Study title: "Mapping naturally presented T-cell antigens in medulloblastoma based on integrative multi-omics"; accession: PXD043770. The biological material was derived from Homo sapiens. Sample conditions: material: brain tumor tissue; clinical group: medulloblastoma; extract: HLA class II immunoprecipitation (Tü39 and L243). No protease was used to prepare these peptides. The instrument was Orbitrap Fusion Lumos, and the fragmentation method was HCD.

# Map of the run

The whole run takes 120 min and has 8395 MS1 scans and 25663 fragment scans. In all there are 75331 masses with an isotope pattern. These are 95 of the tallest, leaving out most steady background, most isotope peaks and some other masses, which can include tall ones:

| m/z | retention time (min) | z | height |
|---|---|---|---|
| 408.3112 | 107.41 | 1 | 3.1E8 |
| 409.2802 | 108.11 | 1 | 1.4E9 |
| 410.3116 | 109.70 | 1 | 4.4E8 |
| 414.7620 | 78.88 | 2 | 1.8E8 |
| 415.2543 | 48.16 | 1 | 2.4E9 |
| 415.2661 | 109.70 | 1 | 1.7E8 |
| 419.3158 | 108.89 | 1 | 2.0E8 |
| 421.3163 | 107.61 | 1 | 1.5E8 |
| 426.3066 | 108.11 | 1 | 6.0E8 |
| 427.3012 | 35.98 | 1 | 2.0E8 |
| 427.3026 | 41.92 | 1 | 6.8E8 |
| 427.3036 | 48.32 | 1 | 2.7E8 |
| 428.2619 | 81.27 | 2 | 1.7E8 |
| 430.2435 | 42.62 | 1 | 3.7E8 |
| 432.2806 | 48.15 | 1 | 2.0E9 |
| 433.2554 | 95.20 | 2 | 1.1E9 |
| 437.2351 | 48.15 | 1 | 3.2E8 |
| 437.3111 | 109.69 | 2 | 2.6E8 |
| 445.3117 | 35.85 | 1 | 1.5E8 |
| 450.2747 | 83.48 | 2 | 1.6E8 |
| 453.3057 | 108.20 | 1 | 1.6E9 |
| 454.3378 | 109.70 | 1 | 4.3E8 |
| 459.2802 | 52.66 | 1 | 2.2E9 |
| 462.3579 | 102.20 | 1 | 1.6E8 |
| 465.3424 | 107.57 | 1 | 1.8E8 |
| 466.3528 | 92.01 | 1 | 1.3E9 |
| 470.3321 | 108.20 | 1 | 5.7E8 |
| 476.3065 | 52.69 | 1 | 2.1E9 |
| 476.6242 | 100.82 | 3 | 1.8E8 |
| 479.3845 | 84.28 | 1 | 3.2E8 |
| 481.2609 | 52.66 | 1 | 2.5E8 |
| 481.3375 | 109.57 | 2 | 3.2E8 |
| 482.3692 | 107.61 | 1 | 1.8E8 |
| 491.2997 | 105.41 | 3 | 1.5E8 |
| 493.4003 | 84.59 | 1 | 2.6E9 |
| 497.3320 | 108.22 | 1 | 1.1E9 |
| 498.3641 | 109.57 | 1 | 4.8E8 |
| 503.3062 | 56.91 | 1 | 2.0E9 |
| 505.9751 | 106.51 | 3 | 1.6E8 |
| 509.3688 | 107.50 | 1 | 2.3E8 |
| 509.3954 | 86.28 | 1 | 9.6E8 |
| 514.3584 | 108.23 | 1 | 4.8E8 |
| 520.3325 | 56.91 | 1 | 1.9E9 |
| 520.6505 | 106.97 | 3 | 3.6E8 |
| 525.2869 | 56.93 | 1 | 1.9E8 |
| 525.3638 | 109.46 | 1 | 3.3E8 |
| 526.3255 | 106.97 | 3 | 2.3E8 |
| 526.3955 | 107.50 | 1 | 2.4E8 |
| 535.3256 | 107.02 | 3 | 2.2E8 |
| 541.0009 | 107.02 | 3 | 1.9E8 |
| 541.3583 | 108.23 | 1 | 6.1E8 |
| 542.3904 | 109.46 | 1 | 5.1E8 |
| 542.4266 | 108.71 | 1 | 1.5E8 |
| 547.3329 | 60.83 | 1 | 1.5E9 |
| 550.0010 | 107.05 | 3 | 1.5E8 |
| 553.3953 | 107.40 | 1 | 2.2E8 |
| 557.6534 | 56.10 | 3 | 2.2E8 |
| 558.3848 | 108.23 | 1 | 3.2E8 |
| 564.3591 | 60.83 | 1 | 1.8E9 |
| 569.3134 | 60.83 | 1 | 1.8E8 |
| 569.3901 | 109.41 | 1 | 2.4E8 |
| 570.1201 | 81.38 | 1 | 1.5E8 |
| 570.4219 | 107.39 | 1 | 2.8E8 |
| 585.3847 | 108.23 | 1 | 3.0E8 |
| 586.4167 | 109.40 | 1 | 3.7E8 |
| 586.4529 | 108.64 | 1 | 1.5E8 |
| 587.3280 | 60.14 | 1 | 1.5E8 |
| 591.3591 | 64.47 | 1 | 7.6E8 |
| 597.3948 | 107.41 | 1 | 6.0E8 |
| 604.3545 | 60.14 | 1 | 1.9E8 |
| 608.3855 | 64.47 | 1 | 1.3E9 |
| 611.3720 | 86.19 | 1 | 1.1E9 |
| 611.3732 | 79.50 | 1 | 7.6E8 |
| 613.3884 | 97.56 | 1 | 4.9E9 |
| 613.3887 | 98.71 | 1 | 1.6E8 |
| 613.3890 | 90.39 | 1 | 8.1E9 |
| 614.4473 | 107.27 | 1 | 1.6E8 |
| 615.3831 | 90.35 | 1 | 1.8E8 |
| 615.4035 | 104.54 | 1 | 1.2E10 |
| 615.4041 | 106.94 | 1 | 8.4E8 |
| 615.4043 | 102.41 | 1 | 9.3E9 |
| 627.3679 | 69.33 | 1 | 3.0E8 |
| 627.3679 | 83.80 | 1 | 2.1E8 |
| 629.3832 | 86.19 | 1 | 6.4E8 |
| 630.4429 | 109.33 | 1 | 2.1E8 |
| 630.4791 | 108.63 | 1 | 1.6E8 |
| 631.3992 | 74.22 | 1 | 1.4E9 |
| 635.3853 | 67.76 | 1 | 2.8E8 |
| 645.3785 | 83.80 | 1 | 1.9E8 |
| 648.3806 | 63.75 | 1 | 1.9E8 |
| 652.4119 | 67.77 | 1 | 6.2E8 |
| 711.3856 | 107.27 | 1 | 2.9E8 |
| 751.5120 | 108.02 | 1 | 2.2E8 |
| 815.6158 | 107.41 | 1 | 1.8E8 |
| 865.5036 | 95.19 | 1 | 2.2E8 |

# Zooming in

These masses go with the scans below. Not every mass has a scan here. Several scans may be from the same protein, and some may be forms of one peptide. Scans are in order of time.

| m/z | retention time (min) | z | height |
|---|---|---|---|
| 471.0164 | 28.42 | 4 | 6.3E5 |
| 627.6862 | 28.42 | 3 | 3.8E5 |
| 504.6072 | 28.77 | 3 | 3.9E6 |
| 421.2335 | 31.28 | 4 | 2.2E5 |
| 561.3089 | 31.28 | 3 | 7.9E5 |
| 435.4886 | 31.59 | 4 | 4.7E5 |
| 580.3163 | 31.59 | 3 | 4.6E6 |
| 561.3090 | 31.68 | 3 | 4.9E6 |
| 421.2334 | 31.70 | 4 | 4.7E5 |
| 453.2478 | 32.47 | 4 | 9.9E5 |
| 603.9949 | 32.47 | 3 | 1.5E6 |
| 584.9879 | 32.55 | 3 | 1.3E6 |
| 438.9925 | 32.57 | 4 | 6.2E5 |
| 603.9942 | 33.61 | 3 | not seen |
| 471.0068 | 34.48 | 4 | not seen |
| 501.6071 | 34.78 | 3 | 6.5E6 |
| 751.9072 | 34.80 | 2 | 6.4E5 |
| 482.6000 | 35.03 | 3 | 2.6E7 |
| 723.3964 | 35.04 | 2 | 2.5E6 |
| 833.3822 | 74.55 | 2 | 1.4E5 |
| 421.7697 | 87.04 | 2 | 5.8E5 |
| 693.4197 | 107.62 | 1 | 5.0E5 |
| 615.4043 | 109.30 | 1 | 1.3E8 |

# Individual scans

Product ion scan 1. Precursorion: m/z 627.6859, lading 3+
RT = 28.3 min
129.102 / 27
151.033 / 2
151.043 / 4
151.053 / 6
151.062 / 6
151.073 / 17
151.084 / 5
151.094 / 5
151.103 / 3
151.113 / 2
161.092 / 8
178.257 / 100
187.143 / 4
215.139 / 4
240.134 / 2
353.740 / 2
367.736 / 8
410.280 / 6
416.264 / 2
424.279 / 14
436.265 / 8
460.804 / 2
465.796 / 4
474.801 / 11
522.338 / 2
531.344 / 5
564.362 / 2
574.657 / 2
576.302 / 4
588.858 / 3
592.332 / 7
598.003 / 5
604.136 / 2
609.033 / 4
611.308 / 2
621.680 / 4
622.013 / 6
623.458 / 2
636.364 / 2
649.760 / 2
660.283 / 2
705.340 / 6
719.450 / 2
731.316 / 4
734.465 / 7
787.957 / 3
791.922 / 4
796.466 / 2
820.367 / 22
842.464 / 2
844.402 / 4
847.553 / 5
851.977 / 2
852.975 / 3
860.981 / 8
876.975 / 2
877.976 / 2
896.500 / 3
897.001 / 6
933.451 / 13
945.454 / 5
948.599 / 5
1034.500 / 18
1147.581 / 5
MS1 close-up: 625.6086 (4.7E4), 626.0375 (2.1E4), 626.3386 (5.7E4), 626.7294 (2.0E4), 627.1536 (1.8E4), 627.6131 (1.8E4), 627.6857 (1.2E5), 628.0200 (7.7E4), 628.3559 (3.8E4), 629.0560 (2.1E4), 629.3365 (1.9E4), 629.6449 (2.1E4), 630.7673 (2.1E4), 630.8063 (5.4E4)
Matched peaks:
161.092: y2
187.143: internal LT-CO
215.139: internal LT
367.736: b7++
424.279: b8++
436.265: b4
465.796: b9-H2O++
474.801: b9++
522.338: b10-H2O++
531.344: b10++
564.362: b5
576.302: y6
588.858: b11++
621.680: p-H2O+++
622.013: p-NH3+++
705.340: y7
734.465: b7
791.922: y15++
796.466: b15++
820.367: y8
847.553: b8
851.977: b16-H2O++
860.981: b16++
876.975: y17++
896.500: b17++
897.001: b17++ 13C
933.451: y9
948.599: b9
1034.500: y10
1147.581: y11
Peptide call: KAVHKAVLTIDEKGTEAA - near certain

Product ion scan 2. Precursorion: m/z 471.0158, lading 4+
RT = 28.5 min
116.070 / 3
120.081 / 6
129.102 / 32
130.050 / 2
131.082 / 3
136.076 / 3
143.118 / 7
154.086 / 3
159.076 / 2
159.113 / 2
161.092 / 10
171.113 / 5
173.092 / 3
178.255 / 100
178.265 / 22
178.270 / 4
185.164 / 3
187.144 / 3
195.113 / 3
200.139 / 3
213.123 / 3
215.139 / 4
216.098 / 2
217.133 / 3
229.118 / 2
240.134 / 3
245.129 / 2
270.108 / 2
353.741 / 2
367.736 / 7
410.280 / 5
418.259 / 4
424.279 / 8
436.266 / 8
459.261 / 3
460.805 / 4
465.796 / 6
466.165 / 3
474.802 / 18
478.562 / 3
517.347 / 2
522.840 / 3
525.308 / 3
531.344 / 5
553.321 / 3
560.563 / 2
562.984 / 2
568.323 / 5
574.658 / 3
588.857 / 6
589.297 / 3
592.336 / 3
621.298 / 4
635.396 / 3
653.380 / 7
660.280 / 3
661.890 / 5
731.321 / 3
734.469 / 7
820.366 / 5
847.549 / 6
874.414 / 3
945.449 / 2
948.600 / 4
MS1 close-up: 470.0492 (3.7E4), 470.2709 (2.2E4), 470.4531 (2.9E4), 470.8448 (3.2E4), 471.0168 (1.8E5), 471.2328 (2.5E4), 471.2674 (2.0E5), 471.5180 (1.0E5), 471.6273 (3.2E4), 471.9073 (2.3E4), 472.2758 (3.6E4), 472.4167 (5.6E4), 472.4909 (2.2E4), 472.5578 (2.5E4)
The same neutral mass as scan 1, in a different charge state and at about the same time. The peaks in common include scan 1's b8, b8++, b9, b9++, b10++, b11++, y2 and y8.
Matched peaks:
161.092: y2
200.139: b2
367.736: b7++
418.259: b4-H2O
424.279: b8++
436.266: b4
465.796: b9-H2O++
474.802: b9++
531.344: b10++
588.857: b11++
635.396: b6
653.380: b12++
734.469: b7
820.366: y8
847.549: b8
948.600: b9
Peptide call: KAVHKAVLTIDEKGTEAA - near certain

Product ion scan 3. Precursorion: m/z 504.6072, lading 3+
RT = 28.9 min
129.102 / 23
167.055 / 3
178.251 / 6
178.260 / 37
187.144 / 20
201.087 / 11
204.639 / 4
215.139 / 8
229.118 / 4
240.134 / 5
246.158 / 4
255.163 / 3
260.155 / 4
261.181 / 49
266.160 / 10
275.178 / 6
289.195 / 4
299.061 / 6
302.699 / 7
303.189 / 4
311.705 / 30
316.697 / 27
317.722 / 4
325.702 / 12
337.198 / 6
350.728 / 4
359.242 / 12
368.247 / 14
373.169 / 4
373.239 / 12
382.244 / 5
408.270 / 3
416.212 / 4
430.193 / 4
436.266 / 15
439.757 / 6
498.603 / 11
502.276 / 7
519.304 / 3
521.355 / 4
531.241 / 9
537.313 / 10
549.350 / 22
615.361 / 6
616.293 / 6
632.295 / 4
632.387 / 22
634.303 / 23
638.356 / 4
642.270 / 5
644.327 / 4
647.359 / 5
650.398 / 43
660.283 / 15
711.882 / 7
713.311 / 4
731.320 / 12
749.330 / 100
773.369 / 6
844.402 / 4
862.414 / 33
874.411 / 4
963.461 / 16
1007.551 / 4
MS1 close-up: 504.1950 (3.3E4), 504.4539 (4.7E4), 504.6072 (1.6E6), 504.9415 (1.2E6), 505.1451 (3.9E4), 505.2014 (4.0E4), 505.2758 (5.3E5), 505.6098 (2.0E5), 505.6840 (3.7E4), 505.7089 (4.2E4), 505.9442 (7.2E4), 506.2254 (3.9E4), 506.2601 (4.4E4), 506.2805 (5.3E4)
Matched peaks:
187.144: internal LT-CO
201.087: y2-H2O
215.139: internal LT
229.118: internal ID
266.160: b2
275.178: b5++
316.697: b6-H2O++
325.702: b6++
337.198: b3
373.169: internal DEK
373.239: b7-H2O++
382.244: b7++
408.270: a4
416.212: internal EKGT
430.193: internal DEKG
436.266: b4
439.757: b8++
498.603: p-H2O+++
521.355: a5
549.350: b5
616.293: y6-H2O
632.387: b6-H2O
634.303: y6
638.356: b12-H2O++
647.359: b12++
650.398: b6
711.882: b13++
731.320: y7-H2O
749.330: y7
844.402: y8-H2O
862.414: y8
963.461: y9
1007.551: b9
Peptide call: HKAVLTIDEKGTEA - near certain

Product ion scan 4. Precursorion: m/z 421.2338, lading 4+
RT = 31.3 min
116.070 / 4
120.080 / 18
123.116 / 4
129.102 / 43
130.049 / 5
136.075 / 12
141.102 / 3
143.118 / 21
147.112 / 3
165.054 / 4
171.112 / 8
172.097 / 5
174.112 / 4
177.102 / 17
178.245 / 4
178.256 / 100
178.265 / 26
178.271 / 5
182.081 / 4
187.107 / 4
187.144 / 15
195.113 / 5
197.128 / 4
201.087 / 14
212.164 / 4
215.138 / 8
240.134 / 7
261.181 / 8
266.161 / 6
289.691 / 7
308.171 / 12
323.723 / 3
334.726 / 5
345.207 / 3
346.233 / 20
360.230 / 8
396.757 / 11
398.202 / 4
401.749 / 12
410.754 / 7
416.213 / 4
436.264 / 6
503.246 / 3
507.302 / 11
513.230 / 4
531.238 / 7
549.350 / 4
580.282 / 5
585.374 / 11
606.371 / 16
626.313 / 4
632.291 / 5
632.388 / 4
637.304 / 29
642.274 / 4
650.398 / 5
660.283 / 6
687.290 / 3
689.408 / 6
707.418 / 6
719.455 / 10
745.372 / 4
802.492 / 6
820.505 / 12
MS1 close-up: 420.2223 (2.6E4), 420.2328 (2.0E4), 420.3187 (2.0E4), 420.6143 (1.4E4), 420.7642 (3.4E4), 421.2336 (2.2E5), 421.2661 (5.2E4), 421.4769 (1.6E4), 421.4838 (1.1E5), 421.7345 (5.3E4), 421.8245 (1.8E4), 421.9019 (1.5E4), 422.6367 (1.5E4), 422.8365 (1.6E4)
Compared with scan 3, this peptide measures about 170.11 Da heavier. Shifted by that mass, divided by the ion's charge: that scan's b2 to 436.264 (b4 here), b3 to 507.302 (b5 here), b4 to 606.371 (b6 here), b5 to 719.455 (b7 here), b5++ to 360.230 (b7++ here).
Matched peaks:
143.118: a2
171.112: b2
201.087: y2-H2O
308.171: b3
360.230: b7++
401.749: b8-H2O++
410.754: b8++
416.213: internal EKGT
436.264: b4
507.302: b5
606.371: b6
719.455: b7
802.492: b8-H2O
820.505: b8
Peptide call: AVHKAVLTIDEKGTEA - very likely

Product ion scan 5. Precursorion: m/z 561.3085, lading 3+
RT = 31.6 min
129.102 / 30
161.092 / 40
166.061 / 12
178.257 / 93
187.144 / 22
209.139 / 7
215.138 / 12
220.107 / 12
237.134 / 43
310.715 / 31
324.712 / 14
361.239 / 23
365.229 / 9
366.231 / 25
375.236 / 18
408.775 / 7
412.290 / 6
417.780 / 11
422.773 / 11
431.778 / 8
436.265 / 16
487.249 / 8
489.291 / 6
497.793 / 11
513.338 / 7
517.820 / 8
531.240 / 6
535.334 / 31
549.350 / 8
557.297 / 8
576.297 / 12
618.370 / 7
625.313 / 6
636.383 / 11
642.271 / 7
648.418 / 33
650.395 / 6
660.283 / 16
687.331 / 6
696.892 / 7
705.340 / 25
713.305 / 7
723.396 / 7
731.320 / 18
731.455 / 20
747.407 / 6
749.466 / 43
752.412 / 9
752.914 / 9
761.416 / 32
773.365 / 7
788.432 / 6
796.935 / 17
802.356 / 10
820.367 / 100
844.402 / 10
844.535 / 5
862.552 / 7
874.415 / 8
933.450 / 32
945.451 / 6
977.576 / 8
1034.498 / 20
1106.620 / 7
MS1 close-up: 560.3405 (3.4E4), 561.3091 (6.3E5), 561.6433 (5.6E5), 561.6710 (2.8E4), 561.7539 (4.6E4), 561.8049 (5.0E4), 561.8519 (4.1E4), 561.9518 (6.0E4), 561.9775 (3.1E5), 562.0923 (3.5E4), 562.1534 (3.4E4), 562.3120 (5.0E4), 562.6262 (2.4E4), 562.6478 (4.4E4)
Relative to scan 2, the neutral mass is about 199.13 Da lighter. The peaks in common include that scan's y2 and y8. Moved by the same mass, divided by the ion's charge: scan 2's b4 to 237.134 (b2 here), b6 to 436.265 (b4 here), b7 to 535.334 (b5 here), b8 to 648.418 (b6 here), b8++ to 324.712 (b6++ here).
Matched peaks:
161.092: y2
187.144: internal LT-CO
209.139: a2
215.138: internal LT
237.134: b2
324.712: b6++
365.229: b3
366.231: b7-H2O++
375.236: b7++
412.290: internal KAVL
422.773: b8-H2O++
431.778: b8++
436.265: b4
489.291: b9++
535.334: b5
576.297: y6
648.418: b6
687.331: y7-H2O
696.892: b13++
705.340: y7
723.396: y14++
731.455: b7-H2O
749.466: b7
752.412: b14-H2O++
752.914: b14-H2O++ 13C
761.416: b14++
796.935: b15++
802.356: y8-H2O
820.367: y8
844.535: b8-H2O
862.552: b8
933.450: y9
977.576: b9
1034.498: y10
1106.620: b10
Peptide call: VHKAVLTIDEKGTEAA - near certain

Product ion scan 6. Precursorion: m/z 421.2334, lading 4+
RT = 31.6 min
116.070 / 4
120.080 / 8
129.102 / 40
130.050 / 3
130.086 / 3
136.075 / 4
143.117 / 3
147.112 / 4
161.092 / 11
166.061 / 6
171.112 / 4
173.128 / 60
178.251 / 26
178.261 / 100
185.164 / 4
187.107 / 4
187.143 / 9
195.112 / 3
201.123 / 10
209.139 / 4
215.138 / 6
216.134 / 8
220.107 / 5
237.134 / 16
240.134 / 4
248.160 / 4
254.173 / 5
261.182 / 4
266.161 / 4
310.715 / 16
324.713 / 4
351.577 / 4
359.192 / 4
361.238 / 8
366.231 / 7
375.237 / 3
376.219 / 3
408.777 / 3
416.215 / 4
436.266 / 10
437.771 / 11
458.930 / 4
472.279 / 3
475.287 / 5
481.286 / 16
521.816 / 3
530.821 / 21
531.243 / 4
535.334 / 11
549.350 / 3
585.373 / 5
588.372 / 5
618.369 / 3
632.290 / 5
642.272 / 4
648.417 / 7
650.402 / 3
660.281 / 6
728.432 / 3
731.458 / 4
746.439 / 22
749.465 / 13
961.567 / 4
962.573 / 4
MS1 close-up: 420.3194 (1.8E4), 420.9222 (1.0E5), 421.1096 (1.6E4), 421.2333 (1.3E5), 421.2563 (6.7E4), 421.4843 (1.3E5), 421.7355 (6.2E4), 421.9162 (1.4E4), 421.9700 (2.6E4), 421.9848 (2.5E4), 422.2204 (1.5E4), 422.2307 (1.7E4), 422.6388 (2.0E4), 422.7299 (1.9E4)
Same neutral mass as scan 5, at another charge and at about the same time. Recurring here: scan 5's b2, b4, b5, b6, b6++, b7, b7++ and y2.
Matched peaks:
161.092: y2
209.139: a2
237.134: b2
324.713: b6++
366.231: b7-H2O++
375.237: b7++
436.266: b4
535.334: b5
648.417: b6
731.458: b7-H2O
749.465: b7
Peptide call: VHKAVLTIDEKGTEAA - very likely

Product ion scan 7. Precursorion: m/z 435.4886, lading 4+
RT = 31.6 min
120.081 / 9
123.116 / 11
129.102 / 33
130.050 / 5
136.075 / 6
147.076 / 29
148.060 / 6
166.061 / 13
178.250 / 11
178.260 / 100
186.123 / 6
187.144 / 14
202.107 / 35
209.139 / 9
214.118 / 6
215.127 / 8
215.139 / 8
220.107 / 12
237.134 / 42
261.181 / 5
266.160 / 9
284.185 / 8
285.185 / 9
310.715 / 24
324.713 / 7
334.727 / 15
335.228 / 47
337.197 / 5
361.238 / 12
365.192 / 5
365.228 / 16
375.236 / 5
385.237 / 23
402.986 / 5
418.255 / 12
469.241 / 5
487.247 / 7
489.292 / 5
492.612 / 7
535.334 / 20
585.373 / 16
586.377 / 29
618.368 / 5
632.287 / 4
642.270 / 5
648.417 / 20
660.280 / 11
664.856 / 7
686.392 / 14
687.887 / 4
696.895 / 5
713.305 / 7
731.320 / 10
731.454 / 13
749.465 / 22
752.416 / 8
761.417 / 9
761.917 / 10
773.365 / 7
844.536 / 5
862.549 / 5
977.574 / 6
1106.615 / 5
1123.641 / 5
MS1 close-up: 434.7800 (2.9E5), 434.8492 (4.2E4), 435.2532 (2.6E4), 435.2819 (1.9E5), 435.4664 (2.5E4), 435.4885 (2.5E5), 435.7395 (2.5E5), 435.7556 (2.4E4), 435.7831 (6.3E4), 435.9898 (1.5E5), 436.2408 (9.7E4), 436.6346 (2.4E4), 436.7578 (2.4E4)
Against scan 6, this peptide measures about 57.02 Da heavier. Shared peaks include scan 6's b2, b5, b6, b6++, b7 and b7++.
Matched peaks:
147.076: y2
209.139: a2
237.134: b2
324.713: b6++
337.197: internal HKA
365.228: b3
375.236: b7++
418.255: b4-H2O
489.292: b9++
535.334: b5
648.417: b6
687.887: b13-H2O++
696.895: b13++
731.454: b7-H2O
749.465: b7
752.416: b14-H2O++
761.417: b14++
761.917: b14++ 13C
844.536: b8-H2O
862.549: b8
977.574: b9
1106.615: b10
Peptide call: VHKAVLTIDEKGTEAAG - near certain

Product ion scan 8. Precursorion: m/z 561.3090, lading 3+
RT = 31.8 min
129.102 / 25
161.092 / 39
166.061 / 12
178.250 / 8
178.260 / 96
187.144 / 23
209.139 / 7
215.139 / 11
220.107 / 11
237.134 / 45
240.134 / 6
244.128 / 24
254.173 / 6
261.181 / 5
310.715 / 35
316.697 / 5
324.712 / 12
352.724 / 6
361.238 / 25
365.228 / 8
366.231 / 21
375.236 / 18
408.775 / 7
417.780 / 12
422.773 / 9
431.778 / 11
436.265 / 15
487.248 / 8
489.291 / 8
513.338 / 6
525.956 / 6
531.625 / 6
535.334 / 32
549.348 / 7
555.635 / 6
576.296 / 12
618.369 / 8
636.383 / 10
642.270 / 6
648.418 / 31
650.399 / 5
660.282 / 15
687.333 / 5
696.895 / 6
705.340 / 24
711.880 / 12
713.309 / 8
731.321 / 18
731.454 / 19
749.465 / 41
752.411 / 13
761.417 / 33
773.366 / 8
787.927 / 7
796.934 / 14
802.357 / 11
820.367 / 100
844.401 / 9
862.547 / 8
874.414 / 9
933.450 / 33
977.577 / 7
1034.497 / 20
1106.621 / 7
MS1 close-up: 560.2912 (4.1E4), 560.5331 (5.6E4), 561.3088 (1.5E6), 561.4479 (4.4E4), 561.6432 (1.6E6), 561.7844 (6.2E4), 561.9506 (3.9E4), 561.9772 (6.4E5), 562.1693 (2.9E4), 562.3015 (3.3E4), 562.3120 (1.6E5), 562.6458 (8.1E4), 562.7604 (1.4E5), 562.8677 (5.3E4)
The same neutral mass as scan 6, in a different charge state and at about the same time. Shared peaks include that scan's b2, b4, b5, b6, b6++, b7, b7++ and y2.
Matched peaks:
161.092: y2
187.144: internal LT-CO
209.139: a2
215.139: internal LT
237.134: b2
324.712: b6++
365.228: b3
366.231: b7-H2O++
375.236: b7++
422.773: b8-H2O++
431.778: b8++
436.265: b4
489.291: b9++
535.334: b5
555.635: p-NH3+++
576.296: y6
648.418: b6
687.333: y7-H2O
696.895: b13++
705.340: y7
731.454: b7-H2O
749.465: b7
752.411: b14-H2O++
761.417: b14++
787.927: b15-H2O++
796.934: b15++
802.357: y8-H2O
820.367: y8
862.547: b8
933.450: y9
977.577: b9
1034.497: y10
1106.621: b10
Peptide call: VHKAVLTIDEKGTEAA - near certain

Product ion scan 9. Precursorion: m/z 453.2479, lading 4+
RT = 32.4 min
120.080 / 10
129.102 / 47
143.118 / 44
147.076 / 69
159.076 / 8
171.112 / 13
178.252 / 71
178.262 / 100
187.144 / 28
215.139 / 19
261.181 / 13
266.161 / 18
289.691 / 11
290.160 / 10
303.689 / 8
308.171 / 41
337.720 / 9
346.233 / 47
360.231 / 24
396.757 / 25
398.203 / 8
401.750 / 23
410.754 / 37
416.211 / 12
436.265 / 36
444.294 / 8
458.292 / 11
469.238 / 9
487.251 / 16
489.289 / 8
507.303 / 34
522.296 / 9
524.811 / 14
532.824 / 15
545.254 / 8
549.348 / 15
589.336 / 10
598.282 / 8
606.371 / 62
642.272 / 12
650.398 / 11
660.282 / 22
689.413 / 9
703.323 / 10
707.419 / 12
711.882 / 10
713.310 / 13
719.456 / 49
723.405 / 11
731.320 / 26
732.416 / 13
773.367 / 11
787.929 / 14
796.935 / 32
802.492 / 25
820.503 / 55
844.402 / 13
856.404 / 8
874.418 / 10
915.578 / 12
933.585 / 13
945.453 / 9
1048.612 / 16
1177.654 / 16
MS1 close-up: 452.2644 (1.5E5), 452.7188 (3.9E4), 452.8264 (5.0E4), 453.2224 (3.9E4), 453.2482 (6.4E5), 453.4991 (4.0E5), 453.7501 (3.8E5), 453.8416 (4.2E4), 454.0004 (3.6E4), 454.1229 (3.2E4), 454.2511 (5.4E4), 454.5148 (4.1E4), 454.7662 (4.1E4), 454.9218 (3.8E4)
Relative to scan 7, this peptide measures about 71.04 Da heavier. Recurring here: that scan's y2. Moved by the same mass, divided by the ion's charge: that scan's b2 to 308.171 (b3 here), b3 to 436.265 (b4 here), b5 to 606.371 (b6 here), b6 to 719.456 (b7 here), b6++ to 360.231 (b7++ here).
Matched peaks:
143.118: a2
147.076: y2
159.076: internal GT
171.112: b2
187.144: internal LT-CO
215.139: internal LT
266.161: internal HK
290.160: b3-H2O
303.689: b6++
308.171: b3
360.231: b7++
401.750: b8-H2O++
410.754: b8++
416.211: internal EKGT
436.265: b4
458.292: b9-H2O++
489.289: b5-H2O
507.303: b5
524.811: b10++
589.336: b11++
606.371: b6
719.456: b7
723.405: b14-H2O++
732.416: b14++
787.929: b15-H2O++
796.935: b15++
802.492: b8-H2O
820.503: b8
915.578: b9-H2O
933.585: b9
1048.612: b10
1177.654: b11
Peptide call: AVHKAVLTIDEKGTEAAG - near certain

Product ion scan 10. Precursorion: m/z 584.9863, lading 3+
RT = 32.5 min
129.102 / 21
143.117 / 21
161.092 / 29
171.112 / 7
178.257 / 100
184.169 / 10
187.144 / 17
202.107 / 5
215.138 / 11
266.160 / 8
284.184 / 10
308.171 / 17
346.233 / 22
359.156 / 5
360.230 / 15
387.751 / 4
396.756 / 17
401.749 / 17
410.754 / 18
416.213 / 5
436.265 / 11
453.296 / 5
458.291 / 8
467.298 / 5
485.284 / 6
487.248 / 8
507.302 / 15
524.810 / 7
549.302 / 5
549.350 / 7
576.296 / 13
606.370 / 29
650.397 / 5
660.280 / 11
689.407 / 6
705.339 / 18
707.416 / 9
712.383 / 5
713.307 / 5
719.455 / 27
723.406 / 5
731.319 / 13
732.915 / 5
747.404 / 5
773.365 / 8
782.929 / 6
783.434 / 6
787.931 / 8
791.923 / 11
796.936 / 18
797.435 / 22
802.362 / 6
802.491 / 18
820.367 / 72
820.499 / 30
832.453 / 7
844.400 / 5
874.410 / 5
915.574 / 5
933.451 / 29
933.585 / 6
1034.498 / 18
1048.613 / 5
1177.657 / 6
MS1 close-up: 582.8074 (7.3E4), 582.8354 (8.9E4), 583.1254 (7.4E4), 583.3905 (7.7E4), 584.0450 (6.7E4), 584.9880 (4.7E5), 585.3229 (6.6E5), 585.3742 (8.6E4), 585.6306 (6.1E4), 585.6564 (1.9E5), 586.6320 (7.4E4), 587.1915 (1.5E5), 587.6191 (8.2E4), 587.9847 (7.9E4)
Relative to scan 9, the neutral mass is about 57.03 Da lighter. The peaks in common include scan 9's b7++, b8, b8++, b9, b10, b10++, b11 and b15++.
Matched peaks:
143.117: a2
161.092: y2
171.112: b2
187.144: internal LT-CO
215.138: internal LT
266.160: internal HK
308.171: b3
359.156: internal GTEA
360.230: b7++
401.749: b8-H2O++
410.754: b8++
416.213: internal EKGT
436.265: b4
458.291: b9-H2O++
467.298: b9++
507.302: b5
524.810: b10++
576.296: y6
606.370: b6
705.339: y7
719.455: b7
787.931: b15-H2O++
791.923: y15++
796.936: b15++
797.435: b15++ 13C
802.362: y8-H2O
802.491: b8-H2O
820.367: y8
820.499: b8
832.453: b16++
915.574: b9-H2O
933.451: y9
933.585: b9
1034.498: y10
1048.613: b10
1177.657: b11
Peptide call: AVHKAVLTIDEKGTEAA - near certain

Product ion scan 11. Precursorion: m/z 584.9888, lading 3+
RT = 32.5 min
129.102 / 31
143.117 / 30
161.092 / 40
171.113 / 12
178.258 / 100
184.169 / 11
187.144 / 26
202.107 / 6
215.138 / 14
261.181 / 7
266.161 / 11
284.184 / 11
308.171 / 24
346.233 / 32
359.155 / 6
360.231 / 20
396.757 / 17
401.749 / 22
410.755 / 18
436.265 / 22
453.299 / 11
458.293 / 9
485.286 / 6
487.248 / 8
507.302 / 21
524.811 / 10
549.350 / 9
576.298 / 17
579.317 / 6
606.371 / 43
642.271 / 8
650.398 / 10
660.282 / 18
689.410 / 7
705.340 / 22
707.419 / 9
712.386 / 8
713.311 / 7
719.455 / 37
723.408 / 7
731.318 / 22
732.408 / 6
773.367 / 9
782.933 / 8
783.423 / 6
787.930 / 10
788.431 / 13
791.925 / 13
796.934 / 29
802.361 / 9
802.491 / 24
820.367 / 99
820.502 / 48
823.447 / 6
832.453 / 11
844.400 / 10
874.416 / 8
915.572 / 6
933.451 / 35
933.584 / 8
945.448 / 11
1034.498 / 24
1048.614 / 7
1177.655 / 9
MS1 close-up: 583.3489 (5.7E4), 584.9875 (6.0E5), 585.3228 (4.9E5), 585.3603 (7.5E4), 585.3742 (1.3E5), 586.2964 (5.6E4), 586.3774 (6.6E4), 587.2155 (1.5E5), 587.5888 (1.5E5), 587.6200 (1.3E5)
The same precursor as scan 10 and at about the same time. The peaks in common include scan 10's b16++, y2, y6, y7, y8, y9, y10 and y15++.
Matched peaks:
143.117: a2
161.092: y2
171.113: b2
187.144: internal LT-CO
215.138: internal LT
266.161: internal HK
308.171: b3
359.155: internal GTEA
360.231: b7++
401.749: b8-H2O++
410.755: b8++
436.265: b4
458.293: b9-H2O++
507.302: b5
524.811: b10++
576.298: y6
579.317: p-NH3+++
606.371: b6
705.340: y7
719.455: b7
732.408: b14++
787.930: b15-H2O++
788.431: b15-H2O++ 13C
791.925: y15++
796.934: b15++
802.361: y8-H2O
802.491: b8-H2O
820.367: y8
820.502: b8
823.447: b16-H2O++
832.453: b16++
915.572: b9-H2O
933.451: y9
933.584: b9
1034.498: y10
1048.614: b10
1177.655: b11
Peptide call: AVHKAVLTIDEKGTEAA - near certain

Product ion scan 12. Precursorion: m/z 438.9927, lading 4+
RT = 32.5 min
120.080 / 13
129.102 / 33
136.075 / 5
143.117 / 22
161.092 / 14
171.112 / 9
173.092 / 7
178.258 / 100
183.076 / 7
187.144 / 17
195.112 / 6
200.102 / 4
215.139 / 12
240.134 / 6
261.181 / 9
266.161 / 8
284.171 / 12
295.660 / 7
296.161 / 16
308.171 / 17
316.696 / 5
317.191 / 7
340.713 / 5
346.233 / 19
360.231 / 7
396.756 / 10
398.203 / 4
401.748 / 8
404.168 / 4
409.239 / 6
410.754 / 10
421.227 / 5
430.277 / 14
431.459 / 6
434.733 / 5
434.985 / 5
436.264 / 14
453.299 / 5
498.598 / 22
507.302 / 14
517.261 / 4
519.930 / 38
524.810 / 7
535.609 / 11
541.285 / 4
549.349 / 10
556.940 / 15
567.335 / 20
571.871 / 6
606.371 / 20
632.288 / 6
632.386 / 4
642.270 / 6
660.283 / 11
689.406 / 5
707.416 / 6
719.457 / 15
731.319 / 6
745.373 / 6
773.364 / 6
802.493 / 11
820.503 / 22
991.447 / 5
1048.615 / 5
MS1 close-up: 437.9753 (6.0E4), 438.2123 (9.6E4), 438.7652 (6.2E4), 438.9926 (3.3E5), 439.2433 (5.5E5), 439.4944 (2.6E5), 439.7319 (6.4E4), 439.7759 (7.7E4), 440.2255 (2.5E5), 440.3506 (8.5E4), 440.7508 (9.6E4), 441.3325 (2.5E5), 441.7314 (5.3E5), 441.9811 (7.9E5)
The same neutral mass as scan 11, at another charge and at about the same time. The peaks in common include scan 11's b6, b7, b7++, b8, b8++, b10, b10++ and y2.
Matched peaks:
143.117: a2
161.092: y2
171.112: b2
308.171: b3
360.231: b7++
401.748: b8-H2O++
410.754: b8++
434.733: p-NH3++++
434.985: p-NH3++++ 13C
436.264: b4
507.302: b5
524.810: b10++
606.371: b6
719.457: b7
802.493: b8-H2O
820.503: b8
1048.615: b10
Peptide call: AVHKAVLTIDEKGTEAA - near certain

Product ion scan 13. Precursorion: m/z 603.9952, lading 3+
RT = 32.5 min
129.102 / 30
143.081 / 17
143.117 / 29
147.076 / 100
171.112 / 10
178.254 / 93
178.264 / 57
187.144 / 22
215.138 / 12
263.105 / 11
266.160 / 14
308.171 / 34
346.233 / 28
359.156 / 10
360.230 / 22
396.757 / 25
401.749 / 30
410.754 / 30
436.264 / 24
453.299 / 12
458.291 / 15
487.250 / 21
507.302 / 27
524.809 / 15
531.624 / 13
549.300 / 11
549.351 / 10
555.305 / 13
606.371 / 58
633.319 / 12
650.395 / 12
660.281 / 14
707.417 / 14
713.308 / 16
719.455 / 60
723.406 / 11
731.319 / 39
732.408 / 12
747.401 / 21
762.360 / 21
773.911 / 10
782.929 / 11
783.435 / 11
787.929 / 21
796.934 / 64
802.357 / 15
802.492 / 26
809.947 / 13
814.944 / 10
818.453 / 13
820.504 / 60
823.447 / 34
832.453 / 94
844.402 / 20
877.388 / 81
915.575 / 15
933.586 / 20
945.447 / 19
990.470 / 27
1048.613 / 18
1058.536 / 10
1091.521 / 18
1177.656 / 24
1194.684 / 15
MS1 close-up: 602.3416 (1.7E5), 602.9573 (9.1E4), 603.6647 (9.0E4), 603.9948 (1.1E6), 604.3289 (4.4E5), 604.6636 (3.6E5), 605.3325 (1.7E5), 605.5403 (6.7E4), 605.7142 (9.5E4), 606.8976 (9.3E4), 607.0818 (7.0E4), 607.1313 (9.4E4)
Same neutral mass as scan 9, in a different charge state and at about the same time. Shared peaks include that scan's b8++, b9, b10, b10++, b11, b14++, b15++ and y2.
Matched peaks:
143.081: internal AA
143.117: a2
147.076: y2
171.112: b2
187.144: internal LT-CO
215.138: internal LT
266.160: internal HK
308.171: b3
359.156: internal GTEA
360.230: b7++
401.749: b8-H2O++
410.754: b8++
436.264: b4
458.291: b9-H2O++
507.302: b5
524.809: b10++
606.371: b6
633.319: y7
719.455: b7
723.406: b14-H2O++
732.408: b14++
762.360: y8
787.929: b15-H2O++
796.934: b15++
802.492: b8-H2O
820.504: b8
823.447: b16-H2O++
832.453: b16++
877.388: y9
915.575: b9-H2O
933.586: b9
990.470: y10
1048.613: b10
1091.521: y11
1177.656: b11
Peptide call: AVHKAVLTIDEKGTEAAG - near certain

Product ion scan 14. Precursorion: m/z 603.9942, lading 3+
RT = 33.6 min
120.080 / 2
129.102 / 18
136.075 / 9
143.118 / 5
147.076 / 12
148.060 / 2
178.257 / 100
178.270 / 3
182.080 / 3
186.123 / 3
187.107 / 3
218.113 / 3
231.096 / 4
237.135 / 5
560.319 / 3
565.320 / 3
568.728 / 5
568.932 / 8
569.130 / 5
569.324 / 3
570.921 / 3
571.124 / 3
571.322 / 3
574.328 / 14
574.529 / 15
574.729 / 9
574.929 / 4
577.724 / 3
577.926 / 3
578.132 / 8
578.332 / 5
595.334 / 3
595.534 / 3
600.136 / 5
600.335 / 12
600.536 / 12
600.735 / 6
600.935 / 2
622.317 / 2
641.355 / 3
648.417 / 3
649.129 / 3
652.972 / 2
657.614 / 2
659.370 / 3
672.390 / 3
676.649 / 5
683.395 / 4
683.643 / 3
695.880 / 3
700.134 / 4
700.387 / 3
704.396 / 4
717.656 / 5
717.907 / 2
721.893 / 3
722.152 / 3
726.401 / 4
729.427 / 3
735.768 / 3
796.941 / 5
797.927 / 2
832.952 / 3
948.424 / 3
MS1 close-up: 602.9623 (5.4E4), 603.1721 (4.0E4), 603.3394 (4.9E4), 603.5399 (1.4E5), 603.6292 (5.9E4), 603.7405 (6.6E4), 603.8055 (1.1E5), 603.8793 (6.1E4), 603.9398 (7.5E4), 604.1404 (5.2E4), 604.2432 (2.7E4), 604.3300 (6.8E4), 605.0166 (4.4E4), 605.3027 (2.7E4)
Against scan 7, this peptide measures about 71.04 Da heavier. Shared peaks include scan 7's b2 and b6. Shifted by that mass, divided by the ion's charge: that scan's b14++ to 796.941 (b15++ here), y2 to 218.113 (y3 here).
Matched peaks:
147.076: y2
218.113: y3
237.135: b2
648.417: b6
796.941: b15++
948.424: y10
Peptide call: VHKAVLTIDEKGTEAAGA - likely

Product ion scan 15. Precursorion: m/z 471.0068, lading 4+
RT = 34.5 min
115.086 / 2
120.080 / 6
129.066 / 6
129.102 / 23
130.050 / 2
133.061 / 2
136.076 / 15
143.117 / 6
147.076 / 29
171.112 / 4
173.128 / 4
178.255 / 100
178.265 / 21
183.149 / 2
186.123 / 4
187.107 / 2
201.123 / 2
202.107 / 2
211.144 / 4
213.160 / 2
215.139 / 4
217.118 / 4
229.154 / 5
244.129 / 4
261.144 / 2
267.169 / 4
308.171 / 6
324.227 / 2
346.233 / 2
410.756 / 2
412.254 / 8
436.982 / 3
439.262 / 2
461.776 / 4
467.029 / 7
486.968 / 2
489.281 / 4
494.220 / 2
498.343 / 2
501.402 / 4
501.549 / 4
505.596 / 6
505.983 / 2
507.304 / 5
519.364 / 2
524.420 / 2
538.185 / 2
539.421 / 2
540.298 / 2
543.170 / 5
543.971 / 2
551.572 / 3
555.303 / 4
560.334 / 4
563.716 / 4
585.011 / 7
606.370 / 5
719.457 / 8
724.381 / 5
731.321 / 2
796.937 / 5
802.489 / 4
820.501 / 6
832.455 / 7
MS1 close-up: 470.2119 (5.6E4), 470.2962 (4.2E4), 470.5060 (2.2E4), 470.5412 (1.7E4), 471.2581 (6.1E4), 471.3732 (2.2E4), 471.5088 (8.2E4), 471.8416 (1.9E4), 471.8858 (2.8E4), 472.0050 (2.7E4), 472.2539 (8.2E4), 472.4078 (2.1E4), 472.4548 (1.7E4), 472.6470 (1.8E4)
Compared with scan 13, the neutral mass is about 71.03 Da heavier. Shared peaks include that scan's b3, b5, b6, b7, b8, b8++, b15++ and b16++.
Matched peaks:
129.066: y2-H2O
143.117: a2
147.076: y2
171.112: b2
308.171: b3
410.756: b8++
507.304: b5
555.303: b16+++
606.370: b6
719.457: b7
796.937: b15++
802.489: b8-H2O
820.501: b8
832.455: b16++
Peptide call: AVHKAVLTIDEKGTEAAGA - near certain

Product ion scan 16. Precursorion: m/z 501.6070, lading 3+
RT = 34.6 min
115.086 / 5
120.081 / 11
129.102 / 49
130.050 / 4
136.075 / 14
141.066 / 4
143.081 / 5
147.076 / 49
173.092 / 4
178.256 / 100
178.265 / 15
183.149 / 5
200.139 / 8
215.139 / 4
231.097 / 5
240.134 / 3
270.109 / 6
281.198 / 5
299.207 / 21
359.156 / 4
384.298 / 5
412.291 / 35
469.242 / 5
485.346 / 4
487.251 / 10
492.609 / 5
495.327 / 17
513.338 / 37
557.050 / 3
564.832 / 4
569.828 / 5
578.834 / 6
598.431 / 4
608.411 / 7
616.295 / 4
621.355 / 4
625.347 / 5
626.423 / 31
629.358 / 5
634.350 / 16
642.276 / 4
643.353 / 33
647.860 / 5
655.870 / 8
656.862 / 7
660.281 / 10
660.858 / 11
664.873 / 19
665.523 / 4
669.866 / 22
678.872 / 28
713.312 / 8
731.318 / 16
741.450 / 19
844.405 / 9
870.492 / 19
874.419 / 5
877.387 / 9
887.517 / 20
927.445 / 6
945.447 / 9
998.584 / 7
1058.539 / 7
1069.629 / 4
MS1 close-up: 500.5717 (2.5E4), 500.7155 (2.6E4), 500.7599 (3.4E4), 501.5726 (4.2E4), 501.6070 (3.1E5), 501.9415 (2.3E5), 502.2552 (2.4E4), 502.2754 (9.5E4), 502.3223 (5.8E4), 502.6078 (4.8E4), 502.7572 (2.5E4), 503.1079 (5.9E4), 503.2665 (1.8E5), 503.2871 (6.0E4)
Against scan 7, the neutral mass is about 236.13 Da lighter. Recurring here: that scan's y2. Shifted by that mass: scan 7's b5 to 299.207 (b3 here), b6 to 412.291 (b4 here), b7 to 513.338 (b5 here), b8 to 626.423 (b6 here), b9 to 741.450 (b7 here).
Matched peaks:
115.086: internal AA-CO
143.081: internal AA
147.076: y2
200.139: b2
215.139: internal LT
231.097: internal TE
281.198: b3-H2O
299.207: b3
359.156: internal GTEA
384.298: a4
412.291: b4
485.346: a5
495.327: b5-H2O
513.338: b5
569.828: b11-H2O++
578.834: b11++
598.431: a6
608.411: b6-H2O
616.295: y7-NH3
626.423: b6
634.350: b12-H2O++
643.353: b12++
669.866: b13-H2O++
678.872: b13++
741.450: b7
870.492: b8
877.387: y9
998.584: b9
Peptide call: KAVLTIDEKGTEAAG - near certain

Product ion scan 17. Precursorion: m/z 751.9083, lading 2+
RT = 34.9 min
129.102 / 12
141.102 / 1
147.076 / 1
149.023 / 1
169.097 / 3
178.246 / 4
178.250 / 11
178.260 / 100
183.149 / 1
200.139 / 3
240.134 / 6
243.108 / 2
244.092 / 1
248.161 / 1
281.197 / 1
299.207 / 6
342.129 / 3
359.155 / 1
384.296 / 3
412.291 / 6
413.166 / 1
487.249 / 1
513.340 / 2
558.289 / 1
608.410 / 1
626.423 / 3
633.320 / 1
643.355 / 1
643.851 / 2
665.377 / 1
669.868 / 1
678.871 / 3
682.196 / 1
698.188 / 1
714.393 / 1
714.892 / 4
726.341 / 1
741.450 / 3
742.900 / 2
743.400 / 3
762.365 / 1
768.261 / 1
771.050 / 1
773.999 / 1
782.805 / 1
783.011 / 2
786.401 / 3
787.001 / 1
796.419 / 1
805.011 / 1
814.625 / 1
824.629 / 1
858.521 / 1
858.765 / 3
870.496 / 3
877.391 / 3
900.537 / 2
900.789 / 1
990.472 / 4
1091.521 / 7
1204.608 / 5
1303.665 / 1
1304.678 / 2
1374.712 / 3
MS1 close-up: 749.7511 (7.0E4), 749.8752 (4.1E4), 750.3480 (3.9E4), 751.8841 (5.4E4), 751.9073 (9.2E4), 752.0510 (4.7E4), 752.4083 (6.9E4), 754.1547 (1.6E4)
The same neutral mass as scan 16, at another charge and at about the same time. Shared peaks include scan 16's b5, b6, b7, b8, b12++, b13++, y2 and y9.
Matched peaks:
147.076: y2
200.139: b2
281.197: b3-H2O
299.207: b3
359.155: internal GTEA
384.296: a4
412.291: b4
513.340: b5
608.410: b6-H2O
626.423: b6
633.320: y7
643.355: b12++
669.868: b13-H2O++
678.871: b13++
714.393: b14++
741.450: b7
742.900: p-H2O++
743.400: p-NH3++
762.365: y8
870.496: b8
877.391: y9
990.472: y10
1091.521: y11
1204.608: y12
1303.665: y13
1374.712: y14
Peptide call: KAVLTIDEKGTEAAG - near certain

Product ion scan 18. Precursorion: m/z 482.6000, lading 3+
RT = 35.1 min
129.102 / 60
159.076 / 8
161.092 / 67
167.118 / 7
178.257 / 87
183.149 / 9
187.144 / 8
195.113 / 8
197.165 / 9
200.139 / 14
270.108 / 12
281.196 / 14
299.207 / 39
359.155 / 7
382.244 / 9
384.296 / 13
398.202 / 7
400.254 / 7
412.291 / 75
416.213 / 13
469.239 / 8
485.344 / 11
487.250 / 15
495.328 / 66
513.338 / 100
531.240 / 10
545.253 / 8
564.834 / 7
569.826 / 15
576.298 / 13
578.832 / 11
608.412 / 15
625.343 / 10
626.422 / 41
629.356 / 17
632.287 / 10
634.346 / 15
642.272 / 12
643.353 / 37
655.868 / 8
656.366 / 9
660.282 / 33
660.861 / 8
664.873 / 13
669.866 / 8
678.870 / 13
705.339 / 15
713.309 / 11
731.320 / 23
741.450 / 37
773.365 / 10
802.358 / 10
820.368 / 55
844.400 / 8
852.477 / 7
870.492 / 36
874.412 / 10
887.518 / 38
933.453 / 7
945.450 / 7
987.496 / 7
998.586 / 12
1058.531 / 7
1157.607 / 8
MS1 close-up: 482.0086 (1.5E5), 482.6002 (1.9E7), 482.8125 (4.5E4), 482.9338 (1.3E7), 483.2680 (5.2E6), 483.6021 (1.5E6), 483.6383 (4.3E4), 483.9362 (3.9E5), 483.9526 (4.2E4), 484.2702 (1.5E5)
Against scan 16, the neutral mass is about 57.02 Da lighter. Shared peaks include scan 16's b5, b6, b7, b8, b9, b11++, b12++ and b13++. Moved by the same mass: that scan's y9 to 820.368 (y8 here).
Matched peaks:
159.076: internal GT
161.092: y2
200.139: b2
281.196: b3-H2O
299.207: b3
359.155: internal GTEA
384.296: a4
412.291: b4
416.213: internal EKGT
485.344: a5
495.328: b5-H2O
513.338: b5
569.826: b11-H2O++
576.298: y6
578.832: b11++
608.412: b6-H2O
626.422: b6
634.346: b12-H2O++
643.353: b12++
669.866: b13-H2O++
678.870: b13++
705.339: y7
741.450: b7
802.358: y8-H2O
820.368: y8
852.477: b8-H2O
870.492: b8
933.453: y9
998.586: b9
Peptide call: KAVLTIDEKGTEAA - near certain

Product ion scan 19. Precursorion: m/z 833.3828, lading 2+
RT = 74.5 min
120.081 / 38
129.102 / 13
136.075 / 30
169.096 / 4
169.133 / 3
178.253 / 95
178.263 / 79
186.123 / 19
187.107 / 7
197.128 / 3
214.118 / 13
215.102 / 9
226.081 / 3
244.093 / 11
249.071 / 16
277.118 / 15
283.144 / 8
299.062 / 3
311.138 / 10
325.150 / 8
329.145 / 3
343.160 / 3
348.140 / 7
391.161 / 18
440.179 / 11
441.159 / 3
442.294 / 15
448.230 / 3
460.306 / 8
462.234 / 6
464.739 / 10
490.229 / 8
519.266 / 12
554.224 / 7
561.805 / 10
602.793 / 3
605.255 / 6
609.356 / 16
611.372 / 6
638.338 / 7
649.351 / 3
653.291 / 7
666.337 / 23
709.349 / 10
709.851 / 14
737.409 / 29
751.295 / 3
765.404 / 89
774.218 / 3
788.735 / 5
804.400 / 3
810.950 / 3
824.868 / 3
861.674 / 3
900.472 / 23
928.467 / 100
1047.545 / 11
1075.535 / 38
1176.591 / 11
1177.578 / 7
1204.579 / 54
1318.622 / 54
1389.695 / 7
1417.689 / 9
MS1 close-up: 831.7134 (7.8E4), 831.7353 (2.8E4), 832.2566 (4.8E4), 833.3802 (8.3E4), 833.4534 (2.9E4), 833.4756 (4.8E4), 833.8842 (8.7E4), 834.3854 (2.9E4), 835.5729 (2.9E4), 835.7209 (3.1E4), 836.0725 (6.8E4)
Matched peaks:
120.081: imm F
136.075: imm Y
186.123: internal NV-CO
187.107: internal VD-CO
214.118: internal NV
215.102: internal VD
226.081: internal EN-H2O
244.093: internal EN
249.071: y2
277.118: internal FE
283.144: internal YF-CO
311.138: internal YF
325.150: internal ENV-H2O
329.145: internal NVD
343.160: internal ENV
348.140: y3
391.161: internal FEN
440.179: internal YFE
448.230: b4
464.739: b8++
490.229: internal FENV
519.266: b5
554.224: internal YFEN
602.793: b10++
638.338: a6
666.337: b6
709.349: b12++
709.851: b12++ 13C
737.409: a7
765.404: b7
824.868: p-NH3++
900.472: a8
928.467: b8
1047.545: a9
1075.535: b9
1176.591: a10
1204.579: b10
1318.622: b11
1389.695: a12
1417.689: b12
Peptide call: SRGFAFVYFENVDD - near certain

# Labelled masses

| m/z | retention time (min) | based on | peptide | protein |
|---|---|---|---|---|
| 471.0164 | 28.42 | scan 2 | KAVHKAVLTIDEKGTEAA | SERPINA1 |
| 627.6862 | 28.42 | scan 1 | KAVHKAVLTIDEKGTEAA | SERPINA1 |
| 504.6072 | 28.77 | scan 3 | HKAVLTIDEKGTEA | SERPINA1 |
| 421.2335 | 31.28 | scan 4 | AVHKAVLTIDEKGTEA | SERPINA1 |
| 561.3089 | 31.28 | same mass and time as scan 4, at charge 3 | AVHKAVLTIDEKGTEA | SERPINA1 |
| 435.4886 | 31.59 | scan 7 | VHKAVLTIDEKGTEAAG | SERPINA1 |
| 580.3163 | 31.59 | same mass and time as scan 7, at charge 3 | VHKAVLTIDEKGTEAAG | SERPINA1 |
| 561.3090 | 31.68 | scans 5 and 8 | VHKAVLTIDEKGTEAA | SERPINA1 |
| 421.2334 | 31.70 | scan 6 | VHKAVLTIDEKGTEAA | SERPINA1 |
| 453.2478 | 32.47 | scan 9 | AVHKAVLTIDEKGTEAAG | SERPINA1 |
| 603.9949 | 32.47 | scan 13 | AVHKAVLTIDEKGTEAAG | SERPINA1 |
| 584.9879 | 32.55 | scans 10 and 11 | AVHKAVLTIDEKGTEAA | SERPINA1 |
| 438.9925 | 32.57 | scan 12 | AVHKAVLTIDEKGTEAA | SERPINA1 |
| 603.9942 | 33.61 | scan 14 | VHKAVLTIDEKGTEAAGA (uncertain) | SERPINA1, if the peptide is right |
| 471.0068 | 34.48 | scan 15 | AVHKAVLTIDEKGTEAAGA | SERPINA1 |
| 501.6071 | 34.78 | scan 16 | KAVLTIDEKGTEAAG | SERPINA1 |
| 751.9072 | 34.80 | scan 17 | KAVLTIDEKGTEAAG | SERPINA1 |
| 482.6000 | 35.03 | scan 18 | KAVLTIDEKGTEAA | SERPINA1 |
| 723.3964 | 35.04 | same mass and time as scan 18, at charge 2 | KAVLTIDEKGTEAA | SERPINA1 |
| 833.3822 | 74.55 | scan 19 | SRGFAFVYFENVDD | TRA2B |
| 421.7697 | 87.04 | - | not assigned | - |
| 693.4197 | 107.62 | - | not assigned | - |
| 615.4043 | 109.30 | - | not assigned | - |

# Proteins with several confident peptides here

- Scans 1, 2, 3, 4, 5, 6, 7, 8, 9, 10, 11, 12, 13, 15, 16, 17 and 18: 10 peptides of Alpha-1-antitrypsin (SERPINA1, P01009). These scans cover residues 355-374 of its 418 residues. Scan 14 may belong here too.